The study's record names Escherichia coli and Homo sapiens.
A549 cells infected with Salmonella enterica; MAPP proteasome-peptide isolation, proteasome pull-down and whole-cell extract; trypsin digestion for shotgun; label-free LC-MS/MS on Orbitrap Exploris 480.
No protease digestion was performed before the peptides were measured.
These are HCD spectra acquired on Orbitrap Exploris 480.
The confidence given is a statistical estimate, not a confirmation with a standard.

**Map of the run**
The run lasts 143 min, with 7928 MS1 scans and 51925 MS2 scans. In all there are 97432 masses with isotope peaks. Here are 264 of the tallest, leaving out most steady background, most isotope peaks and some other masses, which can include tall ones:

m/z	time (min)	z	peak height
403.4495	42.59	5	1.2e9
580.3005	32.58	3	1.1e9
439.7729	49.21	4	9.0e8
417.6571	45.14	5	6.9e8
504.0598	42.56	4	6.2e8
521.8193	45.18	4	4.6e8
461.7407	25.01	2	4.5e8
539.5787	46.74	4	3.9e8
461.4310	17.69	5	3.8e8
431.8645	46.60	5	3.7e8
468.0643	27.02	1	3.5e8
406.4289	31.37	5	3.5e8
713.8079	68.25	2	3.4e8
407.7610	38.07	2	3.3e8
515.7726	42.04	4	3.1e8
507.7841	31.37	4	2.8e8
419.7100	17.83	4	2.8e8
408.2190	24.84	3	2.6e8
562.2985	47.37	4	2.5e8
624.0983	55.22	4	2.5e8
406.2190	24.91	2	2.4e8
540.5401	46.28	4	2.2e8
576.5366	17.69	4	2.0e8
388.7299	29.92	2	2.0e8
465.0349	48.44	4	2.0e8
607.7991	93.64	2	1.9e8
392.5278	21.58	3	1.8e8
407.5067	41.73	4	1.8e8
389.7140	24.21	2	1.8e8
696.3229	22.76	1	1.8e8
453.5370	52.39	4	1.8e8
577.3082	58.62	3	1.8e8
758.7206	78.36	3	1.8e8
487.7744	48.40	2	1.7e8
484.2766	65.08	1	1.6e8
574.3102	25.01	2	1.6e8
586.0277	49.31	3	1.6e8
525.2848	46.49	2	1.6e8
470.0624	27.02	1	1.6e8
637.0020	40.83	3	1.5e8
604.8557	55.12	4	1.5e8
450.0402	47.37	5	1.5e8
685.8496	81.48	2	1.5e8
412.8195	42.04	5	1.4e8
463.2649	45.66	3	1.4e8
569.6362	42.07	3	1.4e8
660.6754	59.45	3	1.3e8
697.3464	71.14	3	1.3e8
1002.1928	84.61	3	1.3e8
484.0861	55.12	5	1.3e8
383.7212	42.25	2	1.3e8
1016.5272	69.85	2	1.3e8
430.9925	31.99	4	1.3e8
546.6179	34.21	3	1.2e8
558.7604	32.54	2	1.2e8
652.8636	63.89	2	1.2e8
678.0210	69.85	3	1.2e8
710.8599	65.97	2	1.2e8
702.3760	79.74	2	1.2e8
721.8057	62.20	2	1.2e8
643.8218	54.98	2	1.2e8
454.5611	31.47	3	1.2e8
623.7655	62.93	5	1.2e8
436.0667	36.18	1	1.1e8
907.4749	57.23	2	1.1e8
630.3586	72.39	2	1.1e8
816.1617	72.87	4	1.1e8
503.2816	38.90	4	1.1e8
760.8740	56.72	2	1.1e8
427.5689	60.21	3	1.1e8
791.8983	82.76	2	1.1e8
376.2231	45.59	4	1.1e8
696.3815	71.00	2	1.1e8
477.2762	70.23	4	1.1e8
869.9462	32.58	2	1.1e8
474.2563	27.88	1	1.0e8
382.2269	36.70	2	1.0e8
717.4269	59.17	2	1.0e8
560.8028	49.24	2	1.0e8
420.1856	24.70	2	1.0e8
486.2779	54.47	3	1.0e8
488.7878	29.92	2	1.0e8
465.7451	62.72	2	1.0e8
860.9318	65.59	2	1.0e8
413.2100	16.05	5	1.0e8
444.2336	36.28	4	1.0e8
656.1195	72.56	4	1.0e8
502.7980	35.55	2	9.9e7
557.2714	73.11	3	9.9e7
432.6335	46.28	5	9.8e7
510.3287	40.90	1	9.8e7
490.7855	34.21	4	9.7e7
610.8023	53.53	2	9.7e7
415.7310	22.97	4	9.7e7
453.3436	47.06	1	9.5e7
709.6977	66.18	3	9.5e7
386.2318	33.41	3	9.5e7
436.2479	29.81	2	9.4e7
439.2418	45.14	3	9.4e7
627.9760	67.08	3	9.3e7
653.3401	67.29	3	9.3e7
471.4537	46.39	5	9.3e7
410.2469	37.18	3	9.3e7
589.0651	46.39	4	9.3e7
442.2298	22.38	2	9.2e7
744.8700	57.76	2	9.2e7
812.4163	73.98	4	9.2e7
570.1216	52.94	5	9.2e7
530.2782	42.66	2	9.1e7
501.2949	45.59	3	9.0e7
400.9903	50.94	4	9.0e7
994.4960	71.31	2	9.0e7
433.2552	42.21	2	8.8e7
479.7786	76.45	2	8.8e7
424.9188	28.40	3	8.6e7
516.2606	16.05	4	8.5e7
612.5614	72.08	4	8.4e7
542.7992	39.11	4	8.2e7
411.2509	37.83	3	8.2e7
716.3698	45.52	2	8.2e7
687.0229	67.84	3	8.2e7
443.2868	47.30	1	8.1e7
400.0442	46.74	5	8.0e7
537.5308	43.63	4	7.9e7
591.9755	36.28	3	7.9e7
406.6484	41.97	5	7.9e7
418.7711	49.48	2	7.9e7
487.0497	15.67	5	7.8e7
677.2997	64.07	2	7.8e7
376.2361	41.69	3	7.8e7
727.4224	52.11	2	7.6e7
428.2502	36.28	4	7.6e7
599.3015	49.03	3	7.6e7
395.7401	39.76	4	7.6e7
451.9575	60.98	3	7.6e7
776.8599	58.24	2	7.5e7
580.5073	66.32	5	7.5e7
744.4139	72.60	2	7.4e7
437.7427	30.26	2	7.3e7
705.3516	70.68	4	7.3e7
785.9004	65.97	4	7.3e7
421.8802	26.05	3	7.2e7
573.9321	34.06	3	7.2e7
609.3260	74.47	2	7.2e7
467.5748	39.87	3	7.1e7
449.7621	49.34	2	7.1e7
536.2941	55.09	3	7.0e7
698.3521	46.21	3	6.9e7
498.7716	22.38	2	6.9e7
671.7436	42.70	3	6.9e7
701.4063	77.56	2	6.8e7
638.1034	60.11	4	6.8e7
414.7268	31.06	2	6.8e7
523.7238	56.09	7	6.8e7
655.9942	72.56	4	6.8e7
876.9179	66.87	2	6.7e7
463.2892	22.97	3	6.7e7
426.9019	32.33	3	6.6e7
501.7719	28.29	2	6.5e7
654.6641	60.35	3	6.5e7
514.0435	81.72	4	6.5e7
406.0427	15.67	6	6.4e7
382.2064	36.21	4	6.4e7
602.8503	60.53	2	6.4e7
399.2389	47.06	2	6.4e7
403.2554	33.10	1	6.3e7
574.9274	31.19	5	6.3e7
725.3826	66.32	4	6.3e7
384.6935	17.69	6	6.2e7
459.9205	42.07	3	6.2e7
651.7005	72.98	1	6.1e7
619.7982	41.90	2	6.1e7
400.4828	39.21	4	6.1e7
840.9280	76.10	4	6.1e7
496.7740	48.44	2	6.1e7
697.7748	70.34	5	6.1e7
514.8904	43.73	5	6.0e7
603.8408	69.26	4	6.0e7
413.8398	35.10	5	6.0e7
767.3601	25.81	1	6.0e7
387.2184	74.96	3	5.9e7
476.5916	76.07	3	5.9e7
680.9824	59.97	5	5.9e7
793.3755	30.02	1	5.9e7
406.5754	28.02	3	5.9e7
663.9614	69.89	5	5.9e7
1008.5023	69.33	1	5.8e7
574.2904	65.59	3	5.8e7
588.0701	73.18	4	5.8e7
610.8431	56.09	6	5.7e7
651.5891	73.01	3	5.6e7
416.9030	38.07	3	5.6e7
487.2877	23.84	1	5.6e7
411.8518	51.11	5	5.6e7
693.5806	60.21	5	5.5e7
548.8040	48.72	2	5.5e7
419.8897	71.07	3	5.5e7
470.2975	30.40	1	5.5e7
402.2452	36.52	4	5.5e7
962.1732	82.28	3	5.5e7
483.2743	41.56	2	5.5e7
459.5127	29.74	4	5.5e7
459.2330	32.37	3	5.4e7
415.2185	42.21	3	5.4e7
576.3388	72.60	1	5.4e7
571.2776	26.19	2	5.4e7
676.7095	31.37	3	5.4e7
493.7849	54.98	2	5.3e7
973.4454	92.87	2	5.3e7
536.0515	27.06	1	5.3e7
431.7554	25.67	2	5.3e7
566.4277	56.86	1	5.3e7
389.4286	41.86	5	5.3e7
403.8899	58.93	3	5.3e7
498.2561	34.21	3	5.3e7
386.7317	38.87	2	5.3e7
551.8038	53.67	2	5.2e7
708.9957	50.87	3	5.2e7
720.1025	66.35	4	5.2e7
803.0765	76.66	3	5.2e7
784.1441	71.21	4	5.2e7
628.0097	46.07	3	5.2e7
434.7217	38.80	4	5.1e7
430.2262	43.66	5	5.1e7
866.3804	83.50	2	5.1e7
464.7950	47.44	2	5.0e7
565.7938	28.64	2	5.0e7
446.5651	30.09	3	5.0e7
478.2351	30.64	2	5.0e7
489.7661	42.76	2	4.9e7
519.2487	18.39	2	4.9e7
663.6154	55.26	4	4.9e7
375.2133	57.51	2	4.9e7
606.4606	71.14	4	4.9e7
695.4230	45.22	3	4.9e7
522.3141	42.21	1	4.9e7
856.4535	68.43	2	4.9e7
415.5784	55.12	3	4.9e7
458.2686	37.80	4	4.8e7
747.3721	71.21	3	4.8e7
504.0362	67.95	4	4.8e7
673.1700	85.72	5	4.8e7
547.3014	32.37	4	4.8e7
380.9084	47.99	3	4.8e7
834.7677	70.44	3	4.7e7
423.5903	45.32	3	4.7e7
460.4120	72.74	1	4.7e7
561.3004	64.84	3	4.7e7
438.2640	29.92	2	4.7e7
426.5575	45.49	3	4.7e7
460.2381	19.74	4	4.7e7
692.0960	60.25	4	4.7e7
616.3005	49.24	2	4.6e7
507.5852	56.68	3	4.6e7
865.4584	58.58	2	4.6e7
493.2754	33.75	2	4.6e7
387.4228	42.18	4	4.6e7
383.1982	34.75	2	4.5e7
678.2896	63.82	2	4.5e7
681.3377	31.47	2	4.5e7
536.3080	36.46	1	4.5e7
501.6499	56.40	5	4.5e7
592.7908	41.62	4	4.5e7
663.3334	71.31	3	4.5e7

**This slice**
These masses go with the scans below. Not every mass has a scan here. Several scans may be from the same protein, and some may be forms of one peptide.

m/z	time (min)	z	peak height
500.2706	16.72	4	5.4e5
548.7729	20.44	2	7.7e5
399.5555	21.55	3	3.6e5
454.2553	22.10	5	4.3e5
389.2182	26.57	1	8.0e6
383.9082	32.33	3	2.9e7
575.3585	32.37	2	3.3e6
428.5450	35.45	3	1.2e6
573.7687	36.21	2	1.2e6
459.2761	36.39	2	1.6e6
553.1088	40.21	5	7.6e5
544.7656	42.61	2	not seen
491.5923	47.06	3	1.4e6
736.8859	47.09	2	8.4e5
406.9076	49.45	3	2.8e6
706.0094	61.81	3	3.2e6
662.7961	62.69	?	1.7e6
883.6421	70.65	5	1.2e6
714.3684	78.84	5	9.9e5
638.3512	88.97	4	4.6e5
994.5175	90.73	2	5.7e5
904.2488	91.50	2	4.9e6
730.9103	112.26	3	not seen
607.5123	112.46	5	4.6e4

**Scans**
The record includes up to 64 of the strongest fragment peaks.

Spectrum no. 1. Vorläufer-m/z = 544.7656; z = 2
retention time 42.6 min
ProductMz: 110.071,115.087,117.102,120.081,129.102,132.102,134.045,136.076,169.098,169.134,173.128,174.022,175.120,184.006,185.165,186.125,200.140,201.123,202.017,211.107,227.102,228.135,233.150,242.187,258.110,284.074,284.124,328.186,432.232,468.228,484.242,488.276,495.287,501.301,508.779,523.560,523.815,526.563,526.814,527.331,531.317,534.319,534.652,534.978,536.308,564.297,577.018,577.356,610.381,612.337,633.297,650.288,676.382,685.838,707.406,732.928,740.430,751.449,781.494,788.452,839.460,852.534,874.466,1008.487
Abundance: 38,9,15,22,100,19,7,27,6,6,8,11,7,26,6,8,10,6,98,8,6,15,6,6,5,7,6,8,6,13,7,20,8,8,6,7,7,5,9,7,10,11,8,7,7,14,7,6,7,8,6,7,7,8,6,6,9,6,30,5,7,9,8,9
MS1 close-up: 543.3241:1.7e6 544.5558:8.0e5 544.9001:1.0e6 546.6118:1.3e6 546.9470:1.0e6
What each peak is: -
Peptide matches: unassigned

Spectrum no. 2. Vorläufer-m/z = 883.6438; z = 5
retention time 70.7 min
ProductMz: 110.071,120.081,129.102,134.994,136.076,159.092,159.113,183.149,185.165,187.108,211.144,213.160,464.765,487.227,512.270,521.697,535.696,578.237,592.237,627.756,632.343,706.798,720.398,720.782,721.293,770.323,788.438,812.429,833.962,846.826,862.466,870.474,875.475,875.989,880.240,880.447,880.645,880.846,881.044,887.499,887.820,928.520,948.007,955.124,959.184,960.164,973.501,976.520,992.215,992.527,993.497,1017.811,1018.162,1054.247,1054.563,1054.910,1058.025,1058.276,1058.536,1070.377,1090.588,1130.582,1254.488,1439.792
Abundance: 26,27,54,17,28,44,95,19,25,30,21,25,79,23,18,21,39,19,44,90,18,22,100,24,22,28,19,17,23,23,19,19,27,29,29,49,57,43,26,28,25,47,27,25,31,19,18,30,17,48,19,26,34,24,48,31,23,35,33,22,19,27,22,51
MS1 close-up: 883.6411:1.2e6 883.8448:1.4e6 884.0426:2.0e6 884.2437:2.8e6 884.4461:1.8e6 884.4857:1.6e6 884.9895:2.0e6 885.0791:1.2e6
What each peak is: -
Peptide matches: no confident match

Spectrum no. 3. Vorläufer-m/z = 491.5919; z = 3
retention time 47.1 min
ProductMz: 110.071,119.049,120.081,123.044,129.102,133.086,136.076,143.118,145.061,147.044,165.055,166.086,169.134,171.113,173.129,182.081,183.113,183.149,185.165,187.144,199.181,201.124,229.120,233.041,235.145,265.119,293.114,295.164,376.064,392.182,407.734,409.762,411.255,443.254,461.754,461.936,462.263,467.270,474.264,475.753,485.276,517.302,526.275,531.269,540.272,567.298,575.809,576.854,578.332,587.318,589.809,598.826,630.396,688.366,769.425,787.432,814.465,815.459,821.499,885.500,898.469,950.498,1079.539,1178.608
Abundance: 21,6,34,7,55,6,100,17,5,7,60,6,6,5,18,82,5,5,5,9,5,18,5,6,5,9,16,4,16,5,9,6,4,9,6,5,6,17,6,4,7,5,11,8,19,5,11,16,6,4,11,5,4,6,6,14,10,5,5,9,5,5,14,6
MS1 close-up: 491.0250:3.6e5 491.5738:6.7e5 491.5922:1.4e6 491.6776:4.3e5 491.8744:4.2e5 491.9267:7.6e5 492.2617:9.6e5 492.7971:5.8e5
What each peak is:
- y1, 182.081
- y2, 295.164
- b2, 145.061
- b6, 587.318
- b7, 688.366
- b8, 787.432
- b9, 950.498
- b9++, 475.753
- b10, 1079.539
- b10++, 540.272
- b11, 1178.608
- b11++, 589.809
- y10-NH3++, 598.826
- b8-H2O, 769.425
- b10-H2O++, 531.269
- int. VYE, 392.182
- imm Y, 136.076
Peptide matches:
1) SGDKKATVYEVIY - 99%
Protein: Transducin-like enhancer protein 1 (TLE1, Q04724) (or a close relative)

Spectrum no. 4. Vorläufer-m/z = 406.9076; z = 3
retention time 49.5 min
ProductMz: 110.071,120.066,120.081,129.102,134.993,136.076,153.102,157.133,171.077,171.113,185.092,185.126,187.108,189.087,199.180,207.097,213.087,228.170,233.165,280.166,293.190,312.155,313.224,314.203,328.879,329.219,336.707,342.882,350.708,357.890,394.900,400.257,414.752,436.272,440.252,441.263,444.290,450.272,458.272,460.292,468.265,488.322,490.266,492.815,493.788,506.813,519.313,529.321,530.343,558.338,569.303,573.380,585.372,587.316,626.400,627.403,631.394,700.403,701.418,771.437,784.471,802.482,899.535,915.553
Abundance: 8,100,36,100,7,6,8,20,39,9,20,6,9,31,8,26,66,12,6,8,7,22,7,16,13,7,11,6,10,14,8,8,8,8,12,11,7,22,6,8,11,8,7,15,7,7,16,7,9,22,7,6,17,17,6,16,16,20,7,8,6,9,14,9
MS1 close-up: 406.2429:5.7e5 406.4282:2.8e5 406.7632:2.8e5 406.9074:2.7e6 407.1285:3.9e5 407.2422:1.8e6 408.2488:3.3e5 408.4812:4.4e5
What each peak is:
- y1, 120.066
- y2, 207.097
- y5, 519.313
- b2, 213.087
- b3, 312.155
- b4, 440.252
- b5, 587.316
- b6, 700.403
- b6++, 350.708
- b7++, 414.752
- b8, 899.535
- b8++, 450.272
- b9++, 506.813
- y2-H2O, 189.087
- b5-H2O, 569.303
- b8-H2O++, 441.263
- a2, 185.092
- int. AI-CO, 157.133
- int. AI, 185.126
- int. VK, 228.170
- int. IKA, 313.224
- int. KAIS, 400.257
- int. FIKA, 460.292
- int. VKFI, 488.322
- int. DVKF, 490.266
- imm F, 120.081
Peptide matches:
1) PDVKFIKAIST - 99%
Protein: Phosducin-like protein 3 (PDCL3, Q9H2J4)

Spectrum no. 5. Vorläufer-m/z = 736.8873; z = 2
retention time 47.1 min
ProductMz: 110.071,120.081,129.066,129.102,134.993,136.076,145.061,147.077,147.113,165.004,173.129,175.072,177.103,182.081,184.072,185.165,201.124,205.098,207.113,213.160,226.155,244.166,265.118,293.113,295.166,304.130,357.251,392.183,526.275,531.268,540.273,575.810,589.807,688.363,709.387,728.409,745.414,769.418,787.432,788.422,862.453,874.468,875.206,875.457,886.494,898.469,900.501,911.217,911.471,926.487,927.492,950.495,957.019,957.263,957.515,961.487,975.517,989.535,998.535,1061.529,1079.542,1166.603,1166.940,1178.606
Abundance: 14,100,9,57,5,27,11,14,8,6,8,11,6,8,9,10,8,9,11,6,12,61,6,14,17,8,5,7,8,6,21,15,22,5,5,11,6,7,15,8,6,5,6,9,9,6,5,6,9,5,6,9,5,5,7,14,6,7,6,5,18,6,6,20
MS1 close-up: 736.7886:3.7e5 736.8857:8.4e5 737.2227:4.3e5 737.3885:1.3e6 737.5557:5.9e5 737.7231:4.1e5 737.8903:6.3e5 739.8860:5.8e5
Same neutral mass as scan 3, in a different charge state and at about the same time. Recurring here: scan 3's b8, b9, b10, b10++, b11, b11++, y1 and y2.
What each peak is:
- y1, 182.081
- y2, 295.166
- b2, 145.061
- b7, 688.363
- b8, 787.432
- b9, 950.495
- b10, 1079.542
- b10++, 540.273
- b11, 1178.606
- b11++, 589.807
- b8-H2O, 769.418
- b10-H2O, 1061.529
- b10-H2O++, 531.268
- int. VYE, 392.183
- imm Y, 136.076
Peptide matches:
1) SGDKKATVYEVIY - 99%
Protein: Transducin-like enhancer protein 1 (TLE1, Q04724) (or a close relative)

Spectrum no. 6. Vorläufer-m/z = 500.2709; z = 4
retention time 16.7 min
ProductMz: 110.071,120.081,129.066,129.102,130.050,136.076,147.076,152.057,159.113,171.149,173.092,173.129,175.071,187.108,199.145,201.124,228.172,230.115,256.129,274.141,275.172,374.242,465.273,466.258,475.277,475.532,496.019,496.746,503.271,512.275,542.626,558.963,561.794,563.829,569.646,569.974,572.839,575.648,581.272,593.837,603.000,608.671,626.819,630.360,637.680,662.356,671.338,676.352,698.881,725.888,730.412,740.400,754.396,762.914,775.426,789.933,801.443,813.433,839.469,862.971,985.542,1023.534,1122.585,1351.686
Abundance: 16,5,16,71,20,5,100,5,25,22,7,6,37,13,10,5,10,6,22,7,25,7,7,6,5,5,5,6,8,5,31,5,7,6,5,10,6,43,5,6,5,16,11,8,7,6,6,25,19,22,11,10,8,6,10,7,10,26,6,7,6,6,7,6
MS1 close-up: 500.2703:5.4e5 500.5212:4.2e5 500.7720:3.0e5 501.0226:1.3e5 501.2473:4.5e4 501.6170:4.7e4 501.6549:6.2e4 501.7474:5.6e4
What each peak is:
- y1, 147.076
- y2, 275.172
- y3, 374.242
- y7, 730.412
- y8, 801.443
- y9++, 465.273
- y11++, 572.839
- y12++, 630.360
- y13++, 698.881
- y13+++, 466.258
- y14++, 762.914
- y15++, 813.433
- y15+++, 542.626
- y16++, 862.971
- y16+++, 575.648
- y17+++, 608.671
- y18+++, 637.680
- b2, 175.071
- b3, 274.141
- y1-H2O, 129.066
- y1-NH3, 130.050
- y11-H2O++, 563.829
- y14-NH3++, 754.396
- b3-H2O, 256.129
- precursor-NH3++++, 496.019
- int. SV-CO, 159.113
- int. VV-CO, 171.149
- int. VT-CO, 173.129
- int. SV, 187.108
- int. VV, 199.145
- int. VT, 201.124
- int. VK, 228.172
- int. TQ, 230.115
- imm H, 110.071
Peptide matches:
1) SSVVTQHDSKKAGAEVVKQ - 99%
Protein: Tyrosine--tRNA ligase, cytoplasmic (YARS1, P54577)

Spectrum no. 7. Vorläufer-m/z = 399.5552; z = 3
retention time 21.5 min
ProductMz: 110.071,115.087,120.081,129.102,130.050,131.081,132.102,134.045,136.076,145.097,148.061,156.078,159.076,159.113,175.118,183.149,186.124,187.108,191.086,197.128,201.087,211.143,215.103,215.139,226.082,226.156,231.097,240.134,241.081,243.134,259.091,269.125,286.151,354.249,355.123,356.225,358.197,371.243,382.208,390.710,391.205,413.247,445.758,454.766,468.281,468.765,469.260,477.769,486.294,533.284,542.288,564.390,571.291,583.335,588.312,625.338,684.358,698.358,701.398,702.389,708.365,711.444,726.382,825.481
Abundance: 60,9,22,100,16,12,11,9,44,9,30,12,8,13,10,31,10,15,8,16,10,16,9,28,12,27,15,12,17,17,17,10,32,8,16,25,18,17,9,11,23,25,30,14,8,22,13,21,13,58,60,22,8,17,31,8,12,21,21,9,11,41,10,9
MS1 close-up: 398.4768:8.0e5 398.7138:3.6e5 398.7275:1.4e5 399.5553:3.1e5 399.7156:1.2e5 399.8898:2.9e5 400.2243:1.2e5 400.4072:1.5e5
What each peak is:
- y1, 148.061
- y3, 358.197
- y4, 486.294
- y6, 711.444
- y6++, 356.225
- y7, 825.481
- y7++, 413.247
- y8++, 477.769
- y9++, 542.288
- b2, 243.134
- b8++, 468.765
- y1-H2O, 130.050
- y4-H2O, 468.281
- y4-NH3, 469.260
- y9-H2O++, 533.284
- a2, 215.139
- int. PKK, 354.249
- int. PKKPI, 564.390
Peptide matches:
1) LEENPKKPIE - 99%
Protein: Phosducin-like protein 3 (PDCL3, Q9H2J4)

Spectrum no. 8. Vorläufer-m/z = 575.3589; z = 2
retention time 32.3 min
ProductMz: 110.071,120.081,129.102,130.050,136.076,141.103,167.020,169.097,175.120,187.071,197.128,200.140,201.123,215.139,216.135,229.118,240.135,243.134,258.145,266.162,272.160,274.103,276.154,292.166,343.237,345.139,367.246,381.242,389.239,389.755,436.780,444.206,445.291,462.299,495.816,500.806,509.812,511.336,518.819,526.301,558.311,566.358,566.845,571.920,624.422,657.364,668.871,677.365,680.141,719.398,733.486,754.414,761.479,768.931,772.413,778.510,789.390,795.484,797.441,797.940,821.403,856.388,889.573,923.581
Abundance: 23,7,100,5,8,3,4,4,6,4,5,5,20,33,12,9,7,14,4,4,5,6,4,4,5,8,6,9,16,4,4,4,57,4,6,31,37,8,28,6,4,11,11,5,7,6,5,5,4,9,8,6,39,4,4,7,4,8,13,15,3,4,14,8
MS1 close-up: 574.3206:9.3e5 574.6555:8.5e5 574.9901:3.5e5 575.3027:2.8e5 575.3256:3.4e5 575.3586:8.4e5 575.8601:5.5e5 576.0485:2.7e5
What each peak is:
- y3, 389.239
- y4, 526.301
- y6, 795.484
- y7, 923.581
- b4, 511.336
- b5, 624.422
- b6, 761.479
- b6++, 381.242
- b7, 889.573
- b7++, 445.291
- b8++, 509.812
- y2-H2O, 243.134
- b7-NH3++, 436.780
- b8-H2O++, 500.806
- a6, 733.486
- precursor-H2O++, 566.358
- precursor-NH3++, 566.845
- int. KE-H2O, 240.135
- int. KE, 258.145
- int. HK, 266.162
- imm H, 110.071
Peptide matches:
1) [Acetyl]-ALKRIHKEL - 99%
Protein: Ubiquitin-conjugating enzyme E2 D2 (UBE2D2, P62837)

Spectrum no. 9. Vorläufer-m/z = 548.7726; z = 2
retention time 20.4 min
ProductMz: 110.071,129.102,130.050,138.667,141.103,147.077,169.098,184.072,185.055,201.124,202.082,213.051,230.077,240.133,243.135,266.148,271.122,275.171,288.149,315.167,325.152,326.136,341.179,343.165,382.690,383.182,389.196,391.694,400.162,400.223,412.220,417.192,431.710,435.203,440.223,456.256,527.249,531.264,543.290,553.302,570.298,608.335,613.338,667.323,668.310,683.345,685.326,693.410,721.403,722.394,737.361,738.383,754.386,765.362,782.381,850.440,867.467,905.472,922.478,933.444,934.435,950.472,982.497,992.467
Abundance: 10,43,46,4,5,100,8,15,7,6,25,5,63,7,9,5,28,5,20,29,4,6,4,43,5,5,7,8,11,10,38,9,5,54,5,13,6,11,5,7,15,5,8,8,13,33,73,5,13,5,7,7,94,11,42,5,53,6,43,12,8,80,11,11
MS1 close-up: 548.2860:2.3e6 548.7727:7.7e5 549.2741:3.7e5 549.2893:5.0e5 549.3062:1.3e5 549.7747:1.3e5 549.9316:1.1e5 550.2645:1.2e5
What each peak is:
- y1, 147.077
- y3, 315.167
- y4, 412.220
- y5, 527.249
- y6, 683.345
- y7, 754.386
- y8, 867.467
- y9, 982.497
- b2, 230.077
- b3, 343.165
- b5, 570.298
- b6, 685.326
- b7, 782.381
- b7++, 391.694
- b8++, 440.223
- b9, 950.472
- y1-NH3, 130.050
- y7-NH3, 737.361
- y8-NH3, 850.440
- b2-NH3, 213.051
- b3-H2O, 325.152
- b3-NH3, 326.136
- b6-H2O, 667.323
- b7-NH3, 765.362
- b7-H2O++, 382.690
- b7-NH3++, 383.182
- b8-NH3++, 431.710
- b9-NH3, 933.444
- a2, 202.082
- a9, 922.478
- int. PA-CO, 141.103
- int. PA, 169.098
- int. PPA, 266.148
- int. DLAR, 456.256
Peptide matches:
1) NDLARDPPAQ - 99%
Protein: Ubiquitin-conjugating enzyme E2 D2 (UBE2D2, P62837)

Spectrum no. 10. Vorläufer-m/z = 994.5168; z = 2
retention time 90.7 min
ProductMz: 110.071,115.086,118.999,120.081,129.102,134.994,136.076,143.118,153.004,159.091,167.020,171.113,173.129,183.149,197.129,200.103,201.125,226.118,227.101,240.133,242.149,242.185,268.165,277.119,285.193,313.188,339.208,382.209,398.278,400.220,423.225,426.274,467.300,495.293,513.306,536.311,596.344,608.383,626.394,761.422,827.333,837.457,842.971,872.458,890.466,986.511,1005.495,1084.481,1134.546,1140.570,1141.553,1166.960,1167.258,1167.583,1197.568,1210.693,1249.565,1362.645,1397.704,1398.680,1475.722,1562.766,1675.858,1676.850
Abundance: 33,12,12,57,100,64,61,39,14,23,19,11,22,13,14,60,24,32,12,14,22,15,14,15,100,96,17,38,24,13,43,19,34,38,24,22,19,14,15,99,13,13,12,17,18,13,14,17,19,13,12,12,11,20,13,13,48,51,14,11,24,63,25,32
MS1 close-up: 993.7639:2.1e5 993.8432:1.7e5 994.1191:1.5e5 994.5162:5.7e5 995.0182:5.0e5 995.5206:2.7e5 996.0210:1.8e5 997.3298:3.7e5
What each peak is:
- y3, 423.225
- y4, 536.311
- y6, 761.422
- y7, 890.466
- y8, 1005.495
- y9, 1134.546
- y10, 1249.565
- y11, 1362.645
- y12, 1475.722
- y13, 1562.766
- y14, 1675.858
- b3, 200.103
- b4, 313.188
- b5, 426.274
- b6, 513.306
- b7, 626.394
- y2-H2O, 277.119
- y7-H2O, 872.458
- b6-H2O, 495.293
- b7-H2O, 608.383
- a2, 115.086
- a4, 285.193
- a5, 398.278
- int. GI-CO, 143.118
- int. GI, 171.113
- int. IS-CO, 173.129
- int. IS, 201.125
- int. PQ, 226.118
- int. QL, 242.149
- int. LK, 242.185
- int. PQLK, 467.300
- int. PQLKE, 596.344
- imm F, 120.081
- y14 13C, 1676.850
Peptide matches:
1) AAGIISLLDEDEPQLKEF - 99%
Protein: 26S proteasome non-ATPase regulatory subunit 1 (PSMD1, Q99460)

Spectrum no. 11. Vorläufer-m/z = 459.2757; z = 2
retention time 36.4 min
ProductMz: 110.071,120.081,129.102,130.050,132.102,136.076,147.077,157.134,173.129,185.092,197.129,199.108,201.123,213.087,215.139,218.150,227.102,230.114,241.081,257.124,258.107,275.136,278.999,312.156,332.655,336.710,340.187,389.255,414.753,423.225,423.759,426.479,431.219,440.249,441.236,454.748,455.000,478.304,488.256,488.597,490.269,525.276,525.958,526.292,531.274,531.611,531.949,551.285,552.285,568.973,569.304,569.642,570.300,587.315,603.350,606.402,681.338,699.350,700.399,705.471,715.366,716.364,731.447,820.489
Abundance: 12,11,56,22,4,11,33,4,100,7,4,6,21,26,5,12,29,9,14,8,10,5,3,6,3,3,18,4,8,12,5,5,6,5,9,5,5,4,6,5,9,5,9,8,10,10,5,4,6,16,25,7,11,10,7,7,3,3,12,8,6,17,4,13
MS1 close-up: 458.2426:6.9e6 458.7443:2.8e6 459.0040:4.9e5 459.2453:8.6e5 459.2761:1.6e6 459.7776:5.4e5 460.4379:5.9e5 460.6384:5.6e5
Compared with scan 4, the neutral mass is about 301.16 Da lighter. The peaks in common include scan 4's b2, b3, b4, b5, b6 and b7++. Moved by the same mass: that scan's y5 to 218.150 (y2 here).
What each peak is:
- y2, 218.150
- y4, 478.304
- y5, 606.402
- y6, 705.471
- y7, 820.489
- b2, 213.087
- b3, 312.156
- b4, 440.249
- b5, 587.315
- b6, 700.399
- b7++, 414.753
- y2-NH3, 201.123
- b4-NH3, 423.225
- b5-H2O, 569.304
- b5-NH3, 570.300
- a2, 185.092
- int. KFI, 389.255
- int. DVKF, 490.269
- imm F, 120.081
Peptide matches:
1) PDVKFIKA - 99%
Protein: Phosducin-like protein 3 (PDCL3, Q9H2J4)

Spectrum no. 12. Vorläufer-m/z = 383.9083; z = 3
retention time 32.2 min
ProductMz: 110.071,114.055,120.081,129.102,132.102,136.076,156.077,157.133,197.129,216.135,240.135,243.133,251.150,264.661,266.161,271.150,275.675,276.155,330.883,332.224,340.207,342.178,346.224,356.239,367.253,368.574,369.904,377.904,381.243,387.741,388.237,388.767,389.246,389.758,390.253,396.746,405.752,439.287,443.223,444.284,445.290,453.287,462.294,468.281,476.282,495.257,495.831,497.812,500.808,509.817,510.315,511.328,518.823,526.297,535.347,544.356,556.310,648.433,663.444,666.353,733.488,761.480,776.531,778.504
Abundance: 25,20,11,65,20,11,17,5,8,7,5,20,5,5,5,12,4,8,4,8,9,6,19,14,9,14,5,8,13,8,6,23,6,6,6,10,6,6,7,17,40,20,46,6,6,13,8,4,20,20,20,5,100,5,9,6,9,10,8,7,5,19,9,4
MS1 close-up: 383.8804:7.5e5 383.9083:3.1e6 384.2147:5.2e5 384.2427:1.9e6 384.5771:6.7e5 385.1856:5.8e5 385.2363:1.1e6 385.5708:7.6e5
Same neutral mass as scan 8, at another charge and at about the same time. Recurring here: that scan's b6, b6++, b7++, b8++ and y4.
What each peak is:
- y1, 132.102
- y4, 526.297
- y7++, 462.294
- y8+++, 346.224
- b1, 114.055
- b6, 761.480
- b6++, 381.243
- b7++, 445.290
- b8++, 509.817
- y2-H2O, 243.133
- y7-H2O++, 453.287
- b8-H2O++, 500.808
- a6, 733.488
- precursor-H2O+++, 377.904
- int. KRIH, 535.347
- imm H, 110.071
- b8++ 13C, 510.315
Peptide matches:
1) [Acetyl]-ALKRIHKEL - 99%
Protein: Ubiquitin-conjugating enzyme E2 D2 (UBE2D2, P62837)

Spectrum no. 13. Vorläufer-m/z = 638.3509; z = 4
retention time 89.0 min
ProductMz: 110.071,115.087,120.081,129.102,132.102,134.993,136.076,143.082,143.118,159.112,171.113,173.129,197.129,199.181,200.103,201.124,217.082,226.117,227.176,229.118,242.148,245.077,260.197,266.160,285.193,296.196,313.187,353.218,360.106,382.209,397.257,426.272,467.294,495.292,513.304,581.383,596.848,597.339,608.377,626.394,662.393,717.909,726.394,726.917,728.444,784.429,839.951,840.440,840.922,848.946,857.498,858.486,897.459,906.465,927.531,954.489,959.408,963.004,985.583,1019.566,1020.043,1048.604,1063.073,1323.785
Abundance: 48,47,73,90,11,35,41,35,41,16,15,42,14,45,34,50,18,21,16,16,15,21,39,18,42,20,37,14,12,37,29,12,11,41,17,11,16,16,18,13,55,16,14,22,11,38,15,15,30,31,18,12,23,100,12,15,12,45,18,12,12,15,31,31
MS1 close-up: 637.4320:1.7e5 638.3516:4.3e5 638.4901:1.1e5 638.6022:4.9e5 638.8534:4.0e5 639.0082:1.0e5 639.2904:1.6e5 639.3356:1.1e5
Against scan 10, this peptide measures about 562.36 Da heavier. Shared peaks include that scan's b3, b4, b5, b6 and b7. Shifted by that mass: scan 10's y3 to 985.583 (y8 here), y6 to 1323.785 (y11 here).
What each peak is:
- y1, 132.102
- y2, 260.197
- y3, 397.257
- y5, 581.383
- y6, 728.444
- y7, 857.498
- y8, 985.583
- y11, 1323.785
- y11++, 662.393
- y12++, 726.917
- y13++, 784.429
- y14++, 848.946
- y15++, 906.465
- y16++, 963.004
- y18++, 1063.073
- b2, 143.082
- b3, 200.103
- b4, 313.187
- b5, 426.272
- b6, 513.304
- b7, 626.394
- y12-H2O++, 717.909
- y14-H2O++, 839.951
- y14-NH3++, 840.440
- y15-H2O++, 897.459
- y16-NH3++, 954.489
- b6-H2O, 495.292
- b7-H2O, 608.377
- a2, 115.087
- a4, 285.193
- int. GI-CO, 143.118
- int. GI, 171.113
- int. IS-CO, 173.129
- int. II-CO, 199.181
- int. IS, 201.124
- int. DE-CO, 217.082
- int. PQ, 226.117
- int. II, 227.176
- int. LD, 229.118
- int. DE, 245.077
- int. HK, 266.160
- int. DED, 360.106
- imm H, 110.071
- imm F, 120.081
Peptide matches:
1) AAGIISLLDEDEPQLKEFALHKL - 99%
Protein: 26S proteasome non-ATPase regulatory subunit 1 (PSMD1, Q99460)

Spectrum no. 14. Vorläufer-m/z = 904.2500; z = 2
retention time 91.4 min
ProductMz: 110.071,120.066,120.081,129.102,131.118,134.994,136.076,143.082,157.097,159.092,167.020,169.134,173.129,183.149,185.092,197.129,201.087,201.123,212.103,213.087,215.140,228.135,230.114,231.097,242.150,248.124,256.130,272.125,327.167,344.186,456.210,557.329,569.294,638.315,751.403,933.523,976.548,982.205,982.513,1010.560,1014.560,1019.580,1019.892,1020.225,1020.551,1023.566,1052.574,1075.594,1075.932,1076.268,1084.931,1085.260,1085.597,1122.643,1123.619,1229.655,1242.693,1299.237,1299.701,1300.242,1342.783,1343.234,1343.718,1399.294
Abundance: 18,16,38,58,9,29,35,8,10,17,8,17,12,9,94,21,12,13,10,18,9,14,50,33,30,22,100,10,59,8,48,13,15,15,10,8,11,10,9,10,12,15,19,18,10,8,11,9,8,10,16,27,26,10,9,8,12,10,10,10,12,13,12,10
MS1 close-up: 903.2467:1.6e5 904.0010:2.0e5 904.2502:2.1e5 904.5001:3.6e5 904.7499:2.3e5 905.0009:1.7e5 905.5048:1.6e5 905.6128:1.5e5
What each peak is: -
Peptide matches: no confident match

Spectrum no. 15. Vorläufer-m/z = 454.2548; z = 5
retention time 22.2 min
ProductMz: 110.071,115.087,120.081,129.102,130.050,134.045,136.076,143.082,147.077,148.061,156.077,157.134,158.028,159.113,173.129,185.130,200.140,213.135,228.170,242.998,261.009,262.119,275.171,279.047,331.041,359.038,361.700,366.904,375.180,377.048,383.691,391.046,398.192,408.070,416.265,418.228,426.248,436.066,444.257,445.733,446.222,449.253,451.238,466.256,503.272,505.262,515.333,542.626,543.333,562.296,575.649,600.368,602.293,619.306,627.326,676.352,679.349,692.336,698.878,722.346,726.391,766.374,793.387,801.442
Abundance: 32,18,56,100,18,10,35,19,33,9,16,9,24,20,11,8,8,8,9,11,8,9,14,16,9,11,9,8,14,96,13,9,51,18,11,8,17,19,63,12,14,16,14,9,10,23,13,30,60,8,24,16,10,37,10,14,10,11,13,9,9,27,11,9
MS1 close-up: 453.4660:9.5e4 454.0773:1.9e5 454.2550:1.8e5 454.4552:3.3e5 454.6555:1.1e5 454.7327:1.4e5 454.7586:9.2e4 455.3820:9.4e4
Compared with scan 6, the neutral mass is about 269.18 Da heavier. Shared peaks include scan 6's y1, y2, y8, y13++, y13+++, y15+++ and y16+++. Shifted by that mass: scan 6's b2 to 444.257 (b4 here).
What each peak is:
- y1, 147.077
- y2, 275.171
- y8, 801.442
- y13++, 698.878
- y13+++, 466.256
- y15+++, 542.626
- y16+++, 575.649
- b4, 444.257
- b10++, 562.296
- y1-NH3, 130.050
- b4-H2O, 426.248
- a4, 416.265
- imm H, 110.071
Peptide matches:
1) RLSSVVTQHDSKKAGAEVVKQ - 90%
Protein: Tyrosine--tRNA ligase, cytoplasmic (YARS1, P54577)
Apparently also in the isolation window: AAFNSGKVD (2+), giving y1 134.045, b2 143.082, y4 418.228, y5 505.262, y6 619.306, y7 766.374

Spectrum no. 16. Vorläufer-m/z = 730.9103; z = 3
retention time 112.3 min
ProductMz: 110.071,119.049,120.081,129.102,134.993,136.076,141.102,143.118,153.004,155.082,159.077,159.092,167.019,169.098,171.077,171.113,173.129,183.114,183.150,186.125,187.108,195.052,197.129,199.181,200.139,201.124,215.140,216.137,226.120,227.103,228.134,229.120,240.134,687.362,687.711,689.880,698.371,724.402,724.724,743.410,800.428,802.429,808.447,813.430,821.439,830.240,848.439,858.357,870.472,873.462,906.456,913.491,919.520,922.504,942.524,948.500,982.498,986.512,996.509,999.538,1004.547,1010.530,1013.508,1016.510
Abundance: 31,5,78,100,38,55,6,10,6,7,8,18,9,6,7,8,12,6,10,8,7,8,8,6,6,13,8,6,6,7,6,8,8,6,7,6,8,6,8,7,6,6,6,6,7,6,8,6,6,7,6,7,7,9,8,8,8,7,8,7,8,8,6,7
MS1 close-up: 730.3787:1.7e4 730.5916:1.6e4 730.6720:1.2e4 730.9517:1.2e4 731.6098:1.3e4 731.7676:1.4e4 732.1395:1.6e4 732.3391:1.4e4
What each peak is: -
Peptide matches: none found

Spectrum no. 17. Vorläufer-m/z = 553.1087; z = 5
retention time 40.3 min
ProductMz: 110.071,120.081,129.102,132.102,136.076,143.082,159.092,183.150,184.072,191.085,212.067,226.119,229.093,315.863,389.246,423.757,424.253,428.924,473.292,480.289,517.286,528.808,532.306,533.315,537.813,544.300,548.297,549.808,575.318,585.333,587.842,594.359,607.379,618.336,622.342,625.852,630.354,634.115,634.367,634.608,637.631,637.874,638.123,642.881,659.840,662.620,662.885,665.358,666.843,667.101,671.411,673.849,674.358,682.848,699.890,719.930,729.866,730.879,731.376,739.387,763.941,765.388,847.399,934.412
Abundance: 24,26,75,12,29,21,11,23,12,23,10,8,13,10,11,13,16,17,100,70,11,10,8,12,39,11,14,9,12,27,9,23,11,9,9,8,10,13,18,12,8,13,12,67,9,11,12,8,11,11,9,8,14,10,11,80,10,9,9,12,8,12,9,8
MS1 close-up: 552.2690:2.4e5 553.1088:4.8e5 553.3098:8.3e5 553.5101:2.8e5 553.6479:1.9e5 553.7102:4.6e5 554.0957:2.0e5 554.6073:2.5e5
What each peak is:
- y6++, 389.246
- y8++, 473.292
- y8+++, 315.863
- y9++, 537.813
- y10++, 594.359
- y11++, 642.881
- y11+++, 428.924
- y13++, 763.941
- b2, 229.093
- b11++, 682.848
- b12++, 739.387
- y9-H2O++, 528.808
- y11-NH3++, 634.367
- b2-NH3, 212.067
- b12-NH3++, 730.879
- imm H, 110.071
- imm W, 159.092
- b12-NH3++ 13C, 731.376
Peptide matches:
1) NNWVVRHNSKEIPIEPAPHLRRV - 90%
Protein: E3 ubiquitin-protein ligase Midline-1 (MID1, O15344)

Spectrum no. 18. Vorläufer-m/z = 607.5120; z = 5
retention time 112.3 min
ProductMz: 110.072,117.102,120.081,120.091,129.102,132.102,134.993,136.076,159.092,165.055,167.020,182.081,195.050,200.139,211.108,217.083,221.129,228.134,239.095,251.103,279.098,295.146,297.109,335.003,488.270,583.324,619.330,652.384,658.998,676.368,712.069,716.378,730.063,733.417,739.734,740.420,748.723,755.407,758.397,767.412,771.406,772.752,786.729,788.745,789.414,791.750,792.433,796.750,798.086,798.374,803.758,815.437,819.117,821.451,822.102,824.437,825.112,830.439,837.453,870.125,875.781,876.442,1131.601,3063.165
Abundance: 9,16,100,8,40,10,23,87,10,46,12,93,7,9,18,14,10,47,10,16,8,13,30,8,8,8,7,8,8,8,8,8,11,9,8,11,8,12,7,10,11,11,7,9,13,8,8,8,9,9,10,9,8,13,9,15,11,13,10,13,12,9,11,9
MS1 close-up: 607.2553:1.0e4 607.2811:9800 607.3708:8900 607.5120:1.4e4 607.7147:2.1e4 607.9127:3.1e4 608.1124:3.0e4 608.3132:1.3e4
What each peak is: -
Peptide matches: not identified

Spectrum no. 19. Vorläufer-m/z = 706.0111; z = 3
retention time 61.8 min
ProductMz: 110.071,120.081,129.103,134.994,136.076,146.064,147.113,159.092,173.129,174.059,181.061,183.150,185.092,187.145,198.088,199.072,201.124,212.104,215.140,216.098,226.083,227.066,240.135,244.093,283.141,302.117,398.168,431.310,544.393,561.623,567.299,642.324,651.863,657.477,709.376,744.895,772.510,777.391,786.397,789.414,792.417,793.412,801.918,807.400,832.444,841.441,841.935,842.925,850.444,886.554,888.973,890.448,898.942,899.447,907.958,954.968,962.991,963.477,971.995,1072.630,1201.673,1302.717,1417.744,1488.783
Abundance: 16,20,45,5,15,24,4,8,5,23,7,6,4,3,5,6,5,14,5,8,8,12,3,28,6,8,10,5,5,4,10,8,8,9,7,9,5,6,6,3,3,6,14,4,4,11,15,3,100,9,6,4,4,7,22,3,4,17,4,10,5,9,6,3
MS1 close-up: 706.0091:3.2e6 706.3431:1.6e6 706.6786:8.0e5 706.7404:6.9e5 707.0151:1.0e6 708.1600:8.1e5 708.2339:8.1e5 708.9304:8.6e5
What each peak is:
- y1, 147.113
- y3, 431.310
- y4, 544.393
- y5, 657.477
- y6, 772.510
- y7, 886.554
- y8, 1072.630
- y9, 1201.673
- y10, 1302.717
- y10++, 651.863
- y11, 1417.744
- y11++, 709.376
- y12, 1488.783
- y12++, 744.895
- y13++, 801.918
- y14++, 850.444
- y14+++, 567.299
- y15++, 907.958
- y16++, 971.995
- b1, 174.059
- b2, 302.117
- y1-H2O, 129.103
- y13-NH3++, 793.412
- y14-H2O++, 841.441
- y14-NH3++, 841.935
- y15-NH3++, 899.447
- y16-H2O++, 962.991
- y16-NH3++, 963.477
- a1, 146.064
- int. PN, 212.104
- int. QD-CO, 216.098
- int. QD, 244.093
- int. PNA, 283.141
- int. DPNA, 398.168
- imm W, 159.092
Peptide matches:
1) [Acetyl]-MQDPNADTEWNDILRKK - 99%
Protein: Phosducin-like protein 3 (PDCL3, Q9H2J4)

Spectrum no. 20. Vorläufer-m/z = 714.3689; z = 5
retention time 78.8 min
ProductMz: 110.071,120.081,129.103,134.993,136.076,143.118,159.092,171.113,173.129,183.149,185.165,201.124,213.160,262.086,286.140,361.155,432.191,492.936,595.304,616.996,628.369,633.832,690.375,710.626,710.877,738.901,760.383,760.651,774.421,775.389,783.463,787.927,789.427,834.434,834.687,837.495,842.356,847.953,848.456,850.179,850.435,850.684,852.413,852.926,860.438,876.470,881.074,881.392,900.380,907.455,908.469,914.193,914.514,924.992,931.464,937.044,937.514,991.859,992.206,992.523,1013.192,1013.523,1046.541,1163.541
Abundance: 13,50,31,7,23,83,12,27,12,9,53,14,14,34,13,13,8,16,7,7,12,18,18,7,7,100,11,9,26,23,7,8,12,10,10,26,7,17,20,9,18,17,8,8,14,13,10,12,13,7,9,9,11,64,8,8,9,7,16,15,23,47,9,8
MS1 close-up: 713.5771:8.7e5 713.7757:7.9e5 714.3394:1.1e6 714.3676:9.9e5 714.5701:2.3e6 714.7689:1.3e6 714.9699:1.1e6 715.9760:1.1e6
What each peak is: -
Peptide matches: unknown

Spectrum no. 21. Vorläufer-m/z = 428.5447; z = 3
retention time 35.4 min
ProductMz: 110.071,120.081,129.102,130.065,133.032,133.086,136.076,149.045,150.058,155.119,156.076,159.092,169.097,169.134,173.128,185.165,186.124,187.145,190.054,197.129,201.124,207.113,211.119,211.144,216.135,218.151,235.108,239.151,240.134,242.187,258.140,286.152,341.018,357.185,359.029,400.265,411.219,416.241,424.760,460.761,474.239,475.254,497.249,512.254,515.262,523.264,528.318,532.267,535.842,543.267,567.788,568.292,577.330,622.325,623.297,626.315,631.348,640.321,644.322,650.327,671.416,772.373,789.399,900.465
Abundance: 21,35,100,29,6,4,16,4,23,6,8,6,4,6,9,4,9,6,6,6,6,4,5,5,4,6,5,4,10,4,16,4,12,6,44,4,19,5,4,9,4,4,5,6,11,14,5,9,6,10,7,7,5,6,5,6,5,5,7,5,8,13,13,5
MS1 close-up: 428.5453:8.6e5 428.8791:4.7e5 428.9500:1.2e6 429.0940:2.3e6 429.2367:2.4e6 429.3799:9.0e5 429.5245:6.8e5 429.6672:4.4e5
What each peak is:
- y1, 150.058
- y4, 512.254
- y5, 640.321
- b3, 357.185
- b4, 543.267
- b5, 644.322
- b6, 772.373
- b7, 900.465
- b8++, 532.267
- b9++, 567.788
- b2-NH3, 211.119
- b8-H2O++, 523.264
- imm Y, 136.076
- imm W, 159.092
- b9++ 13C, 568.292
Peptide matches:
1) AREWTQKYAM - 99%
Protein: Ubiquitin-conjugating enzyme E2 D2 (UBE2D2, P62837) (or a close relative)

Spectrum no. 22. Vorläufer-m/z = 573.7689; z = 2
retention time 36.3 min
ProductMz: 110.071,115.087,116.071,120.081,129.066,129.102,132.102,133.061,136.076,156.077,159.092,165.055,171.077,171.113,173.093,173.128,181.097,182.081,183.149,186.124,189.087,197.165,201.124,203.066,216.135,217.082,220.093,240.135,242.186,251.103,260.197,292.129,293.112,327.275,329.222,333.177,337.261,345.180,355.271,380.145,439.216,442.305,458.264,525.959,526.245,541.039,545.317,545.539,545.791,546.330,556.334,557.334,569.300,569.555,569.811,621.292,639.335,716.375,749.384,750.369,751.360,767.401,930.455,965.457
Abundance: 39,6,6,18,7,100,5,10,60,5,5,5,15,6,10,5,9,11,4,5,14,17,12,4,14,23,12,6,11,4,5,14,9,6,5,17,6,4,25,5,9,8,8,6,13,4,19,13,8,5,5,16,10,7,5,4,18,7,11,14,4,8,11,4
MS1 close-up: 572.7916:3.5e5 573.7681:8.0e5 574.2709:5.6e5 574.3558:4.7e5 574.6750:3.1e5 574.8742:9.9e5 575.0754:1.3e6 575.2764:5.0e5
What each peak is:
- y1, 182.081
- y3, 439.216
- y4, 526.245
- y5, 639.335
- y6, 767.401
- y7, 930.455
- b2, 217.082
- b3, 380.145
- b5, 621.292
- b8, 965.457
- y2-H2O, 293.112
- y6-H2O, 749.384
- y6-NH3, 750.369
- a2, 189.087
- int. SKE, 345.180
- int. LSKE, 458.264
- imm Y, 136.076
Peptide matches:
1) TDYQLSKEY - 99%
Protein: Tyrosine--tRNA ligase, cytoplasmic (YARS1, P54577)

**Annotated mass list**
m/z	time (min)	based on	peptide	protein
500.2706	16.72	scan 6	SSVVTQHDSKKAGAEVVKQ	YARS1
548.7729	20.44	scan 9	NDLARDPPAQ	UBE2D2
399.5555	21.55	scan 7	LEENPKKPIE	PDCL3
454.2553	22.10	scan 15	RLSSVVTQHDSKKAGAEVVKQ	YARS1
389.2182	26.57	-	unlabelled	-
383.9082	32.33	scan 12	[Acetyl]-ALKRIHKEL	UBE2D2
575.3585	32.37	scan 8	[Acetyl]-ALKRIHKEL	UBE2D2
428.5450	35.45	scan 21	AREWTQKYAM	UBE2D2 (or a close relative)
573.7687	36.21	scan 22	TDYQLSKEY	YARS1
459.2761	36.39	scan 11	PDVKFIKA	PDCL3
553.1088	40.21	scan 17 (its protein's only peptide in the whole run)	NNWVVRHNSKEIPIEPAPHLRRV	MID1 (rests on one peptide)
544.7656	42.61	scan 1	unlabelled	-
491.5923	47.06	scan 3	SGDKKATVYEVIY	TLE1 (or a close relative)
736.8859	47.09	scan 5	SGDKKATVYEVIY	TLE1 (or a close relative)
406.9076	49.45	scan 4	PDVKFIKAIST	PDCL3
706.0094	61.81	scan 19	[Acetyl]-MQDPNADTEWNDILRKK	PDCL3
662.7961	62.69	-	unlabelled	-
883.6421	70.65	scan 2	unlabelled	-
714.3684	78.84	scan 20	unlabelled	-
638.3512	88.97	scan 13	AAGIISLLDEDEPQLKEFALHKL	PSMD1
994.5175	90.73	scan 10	AAGIISLLDEDEPQLKEF	PSMD1
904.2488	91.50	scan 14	unlabelled	-
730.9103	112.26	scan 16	unlabelled	-
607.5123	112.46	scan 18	unlabelled	-

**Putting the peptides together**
- Scans 4, 7, 11 and 19: 4 peptides of Phosducin-like protein 3 (PDCL3, Q9H2J4). These scans cover residues 1-17, 142-152 and 208-217 of its 239 residues.
- Scans 6, 15 and 22: 3 peptides of Tyrosine--tRNA ligase, cytoplasmic (YARS1, P54577). These scans cover residues 121-129 and 135-155 of its 528 residues.
- Scans 8, 9, 12 and 21: 3 peptides of Ubiquitin-conjugating enzyme E2 D2 (UBE2D2, P62837). These scans cover residues 2-20 and 138-147 of its 147 residues. 1 of the peptides could also come from a close relative.
- Scans 10 and 13: 2 peptides of 26S proteasome non-ATPase regulatory subunit 1 (PSMD1, Q99460). These scans cover residues 5-27 of its 953 residues.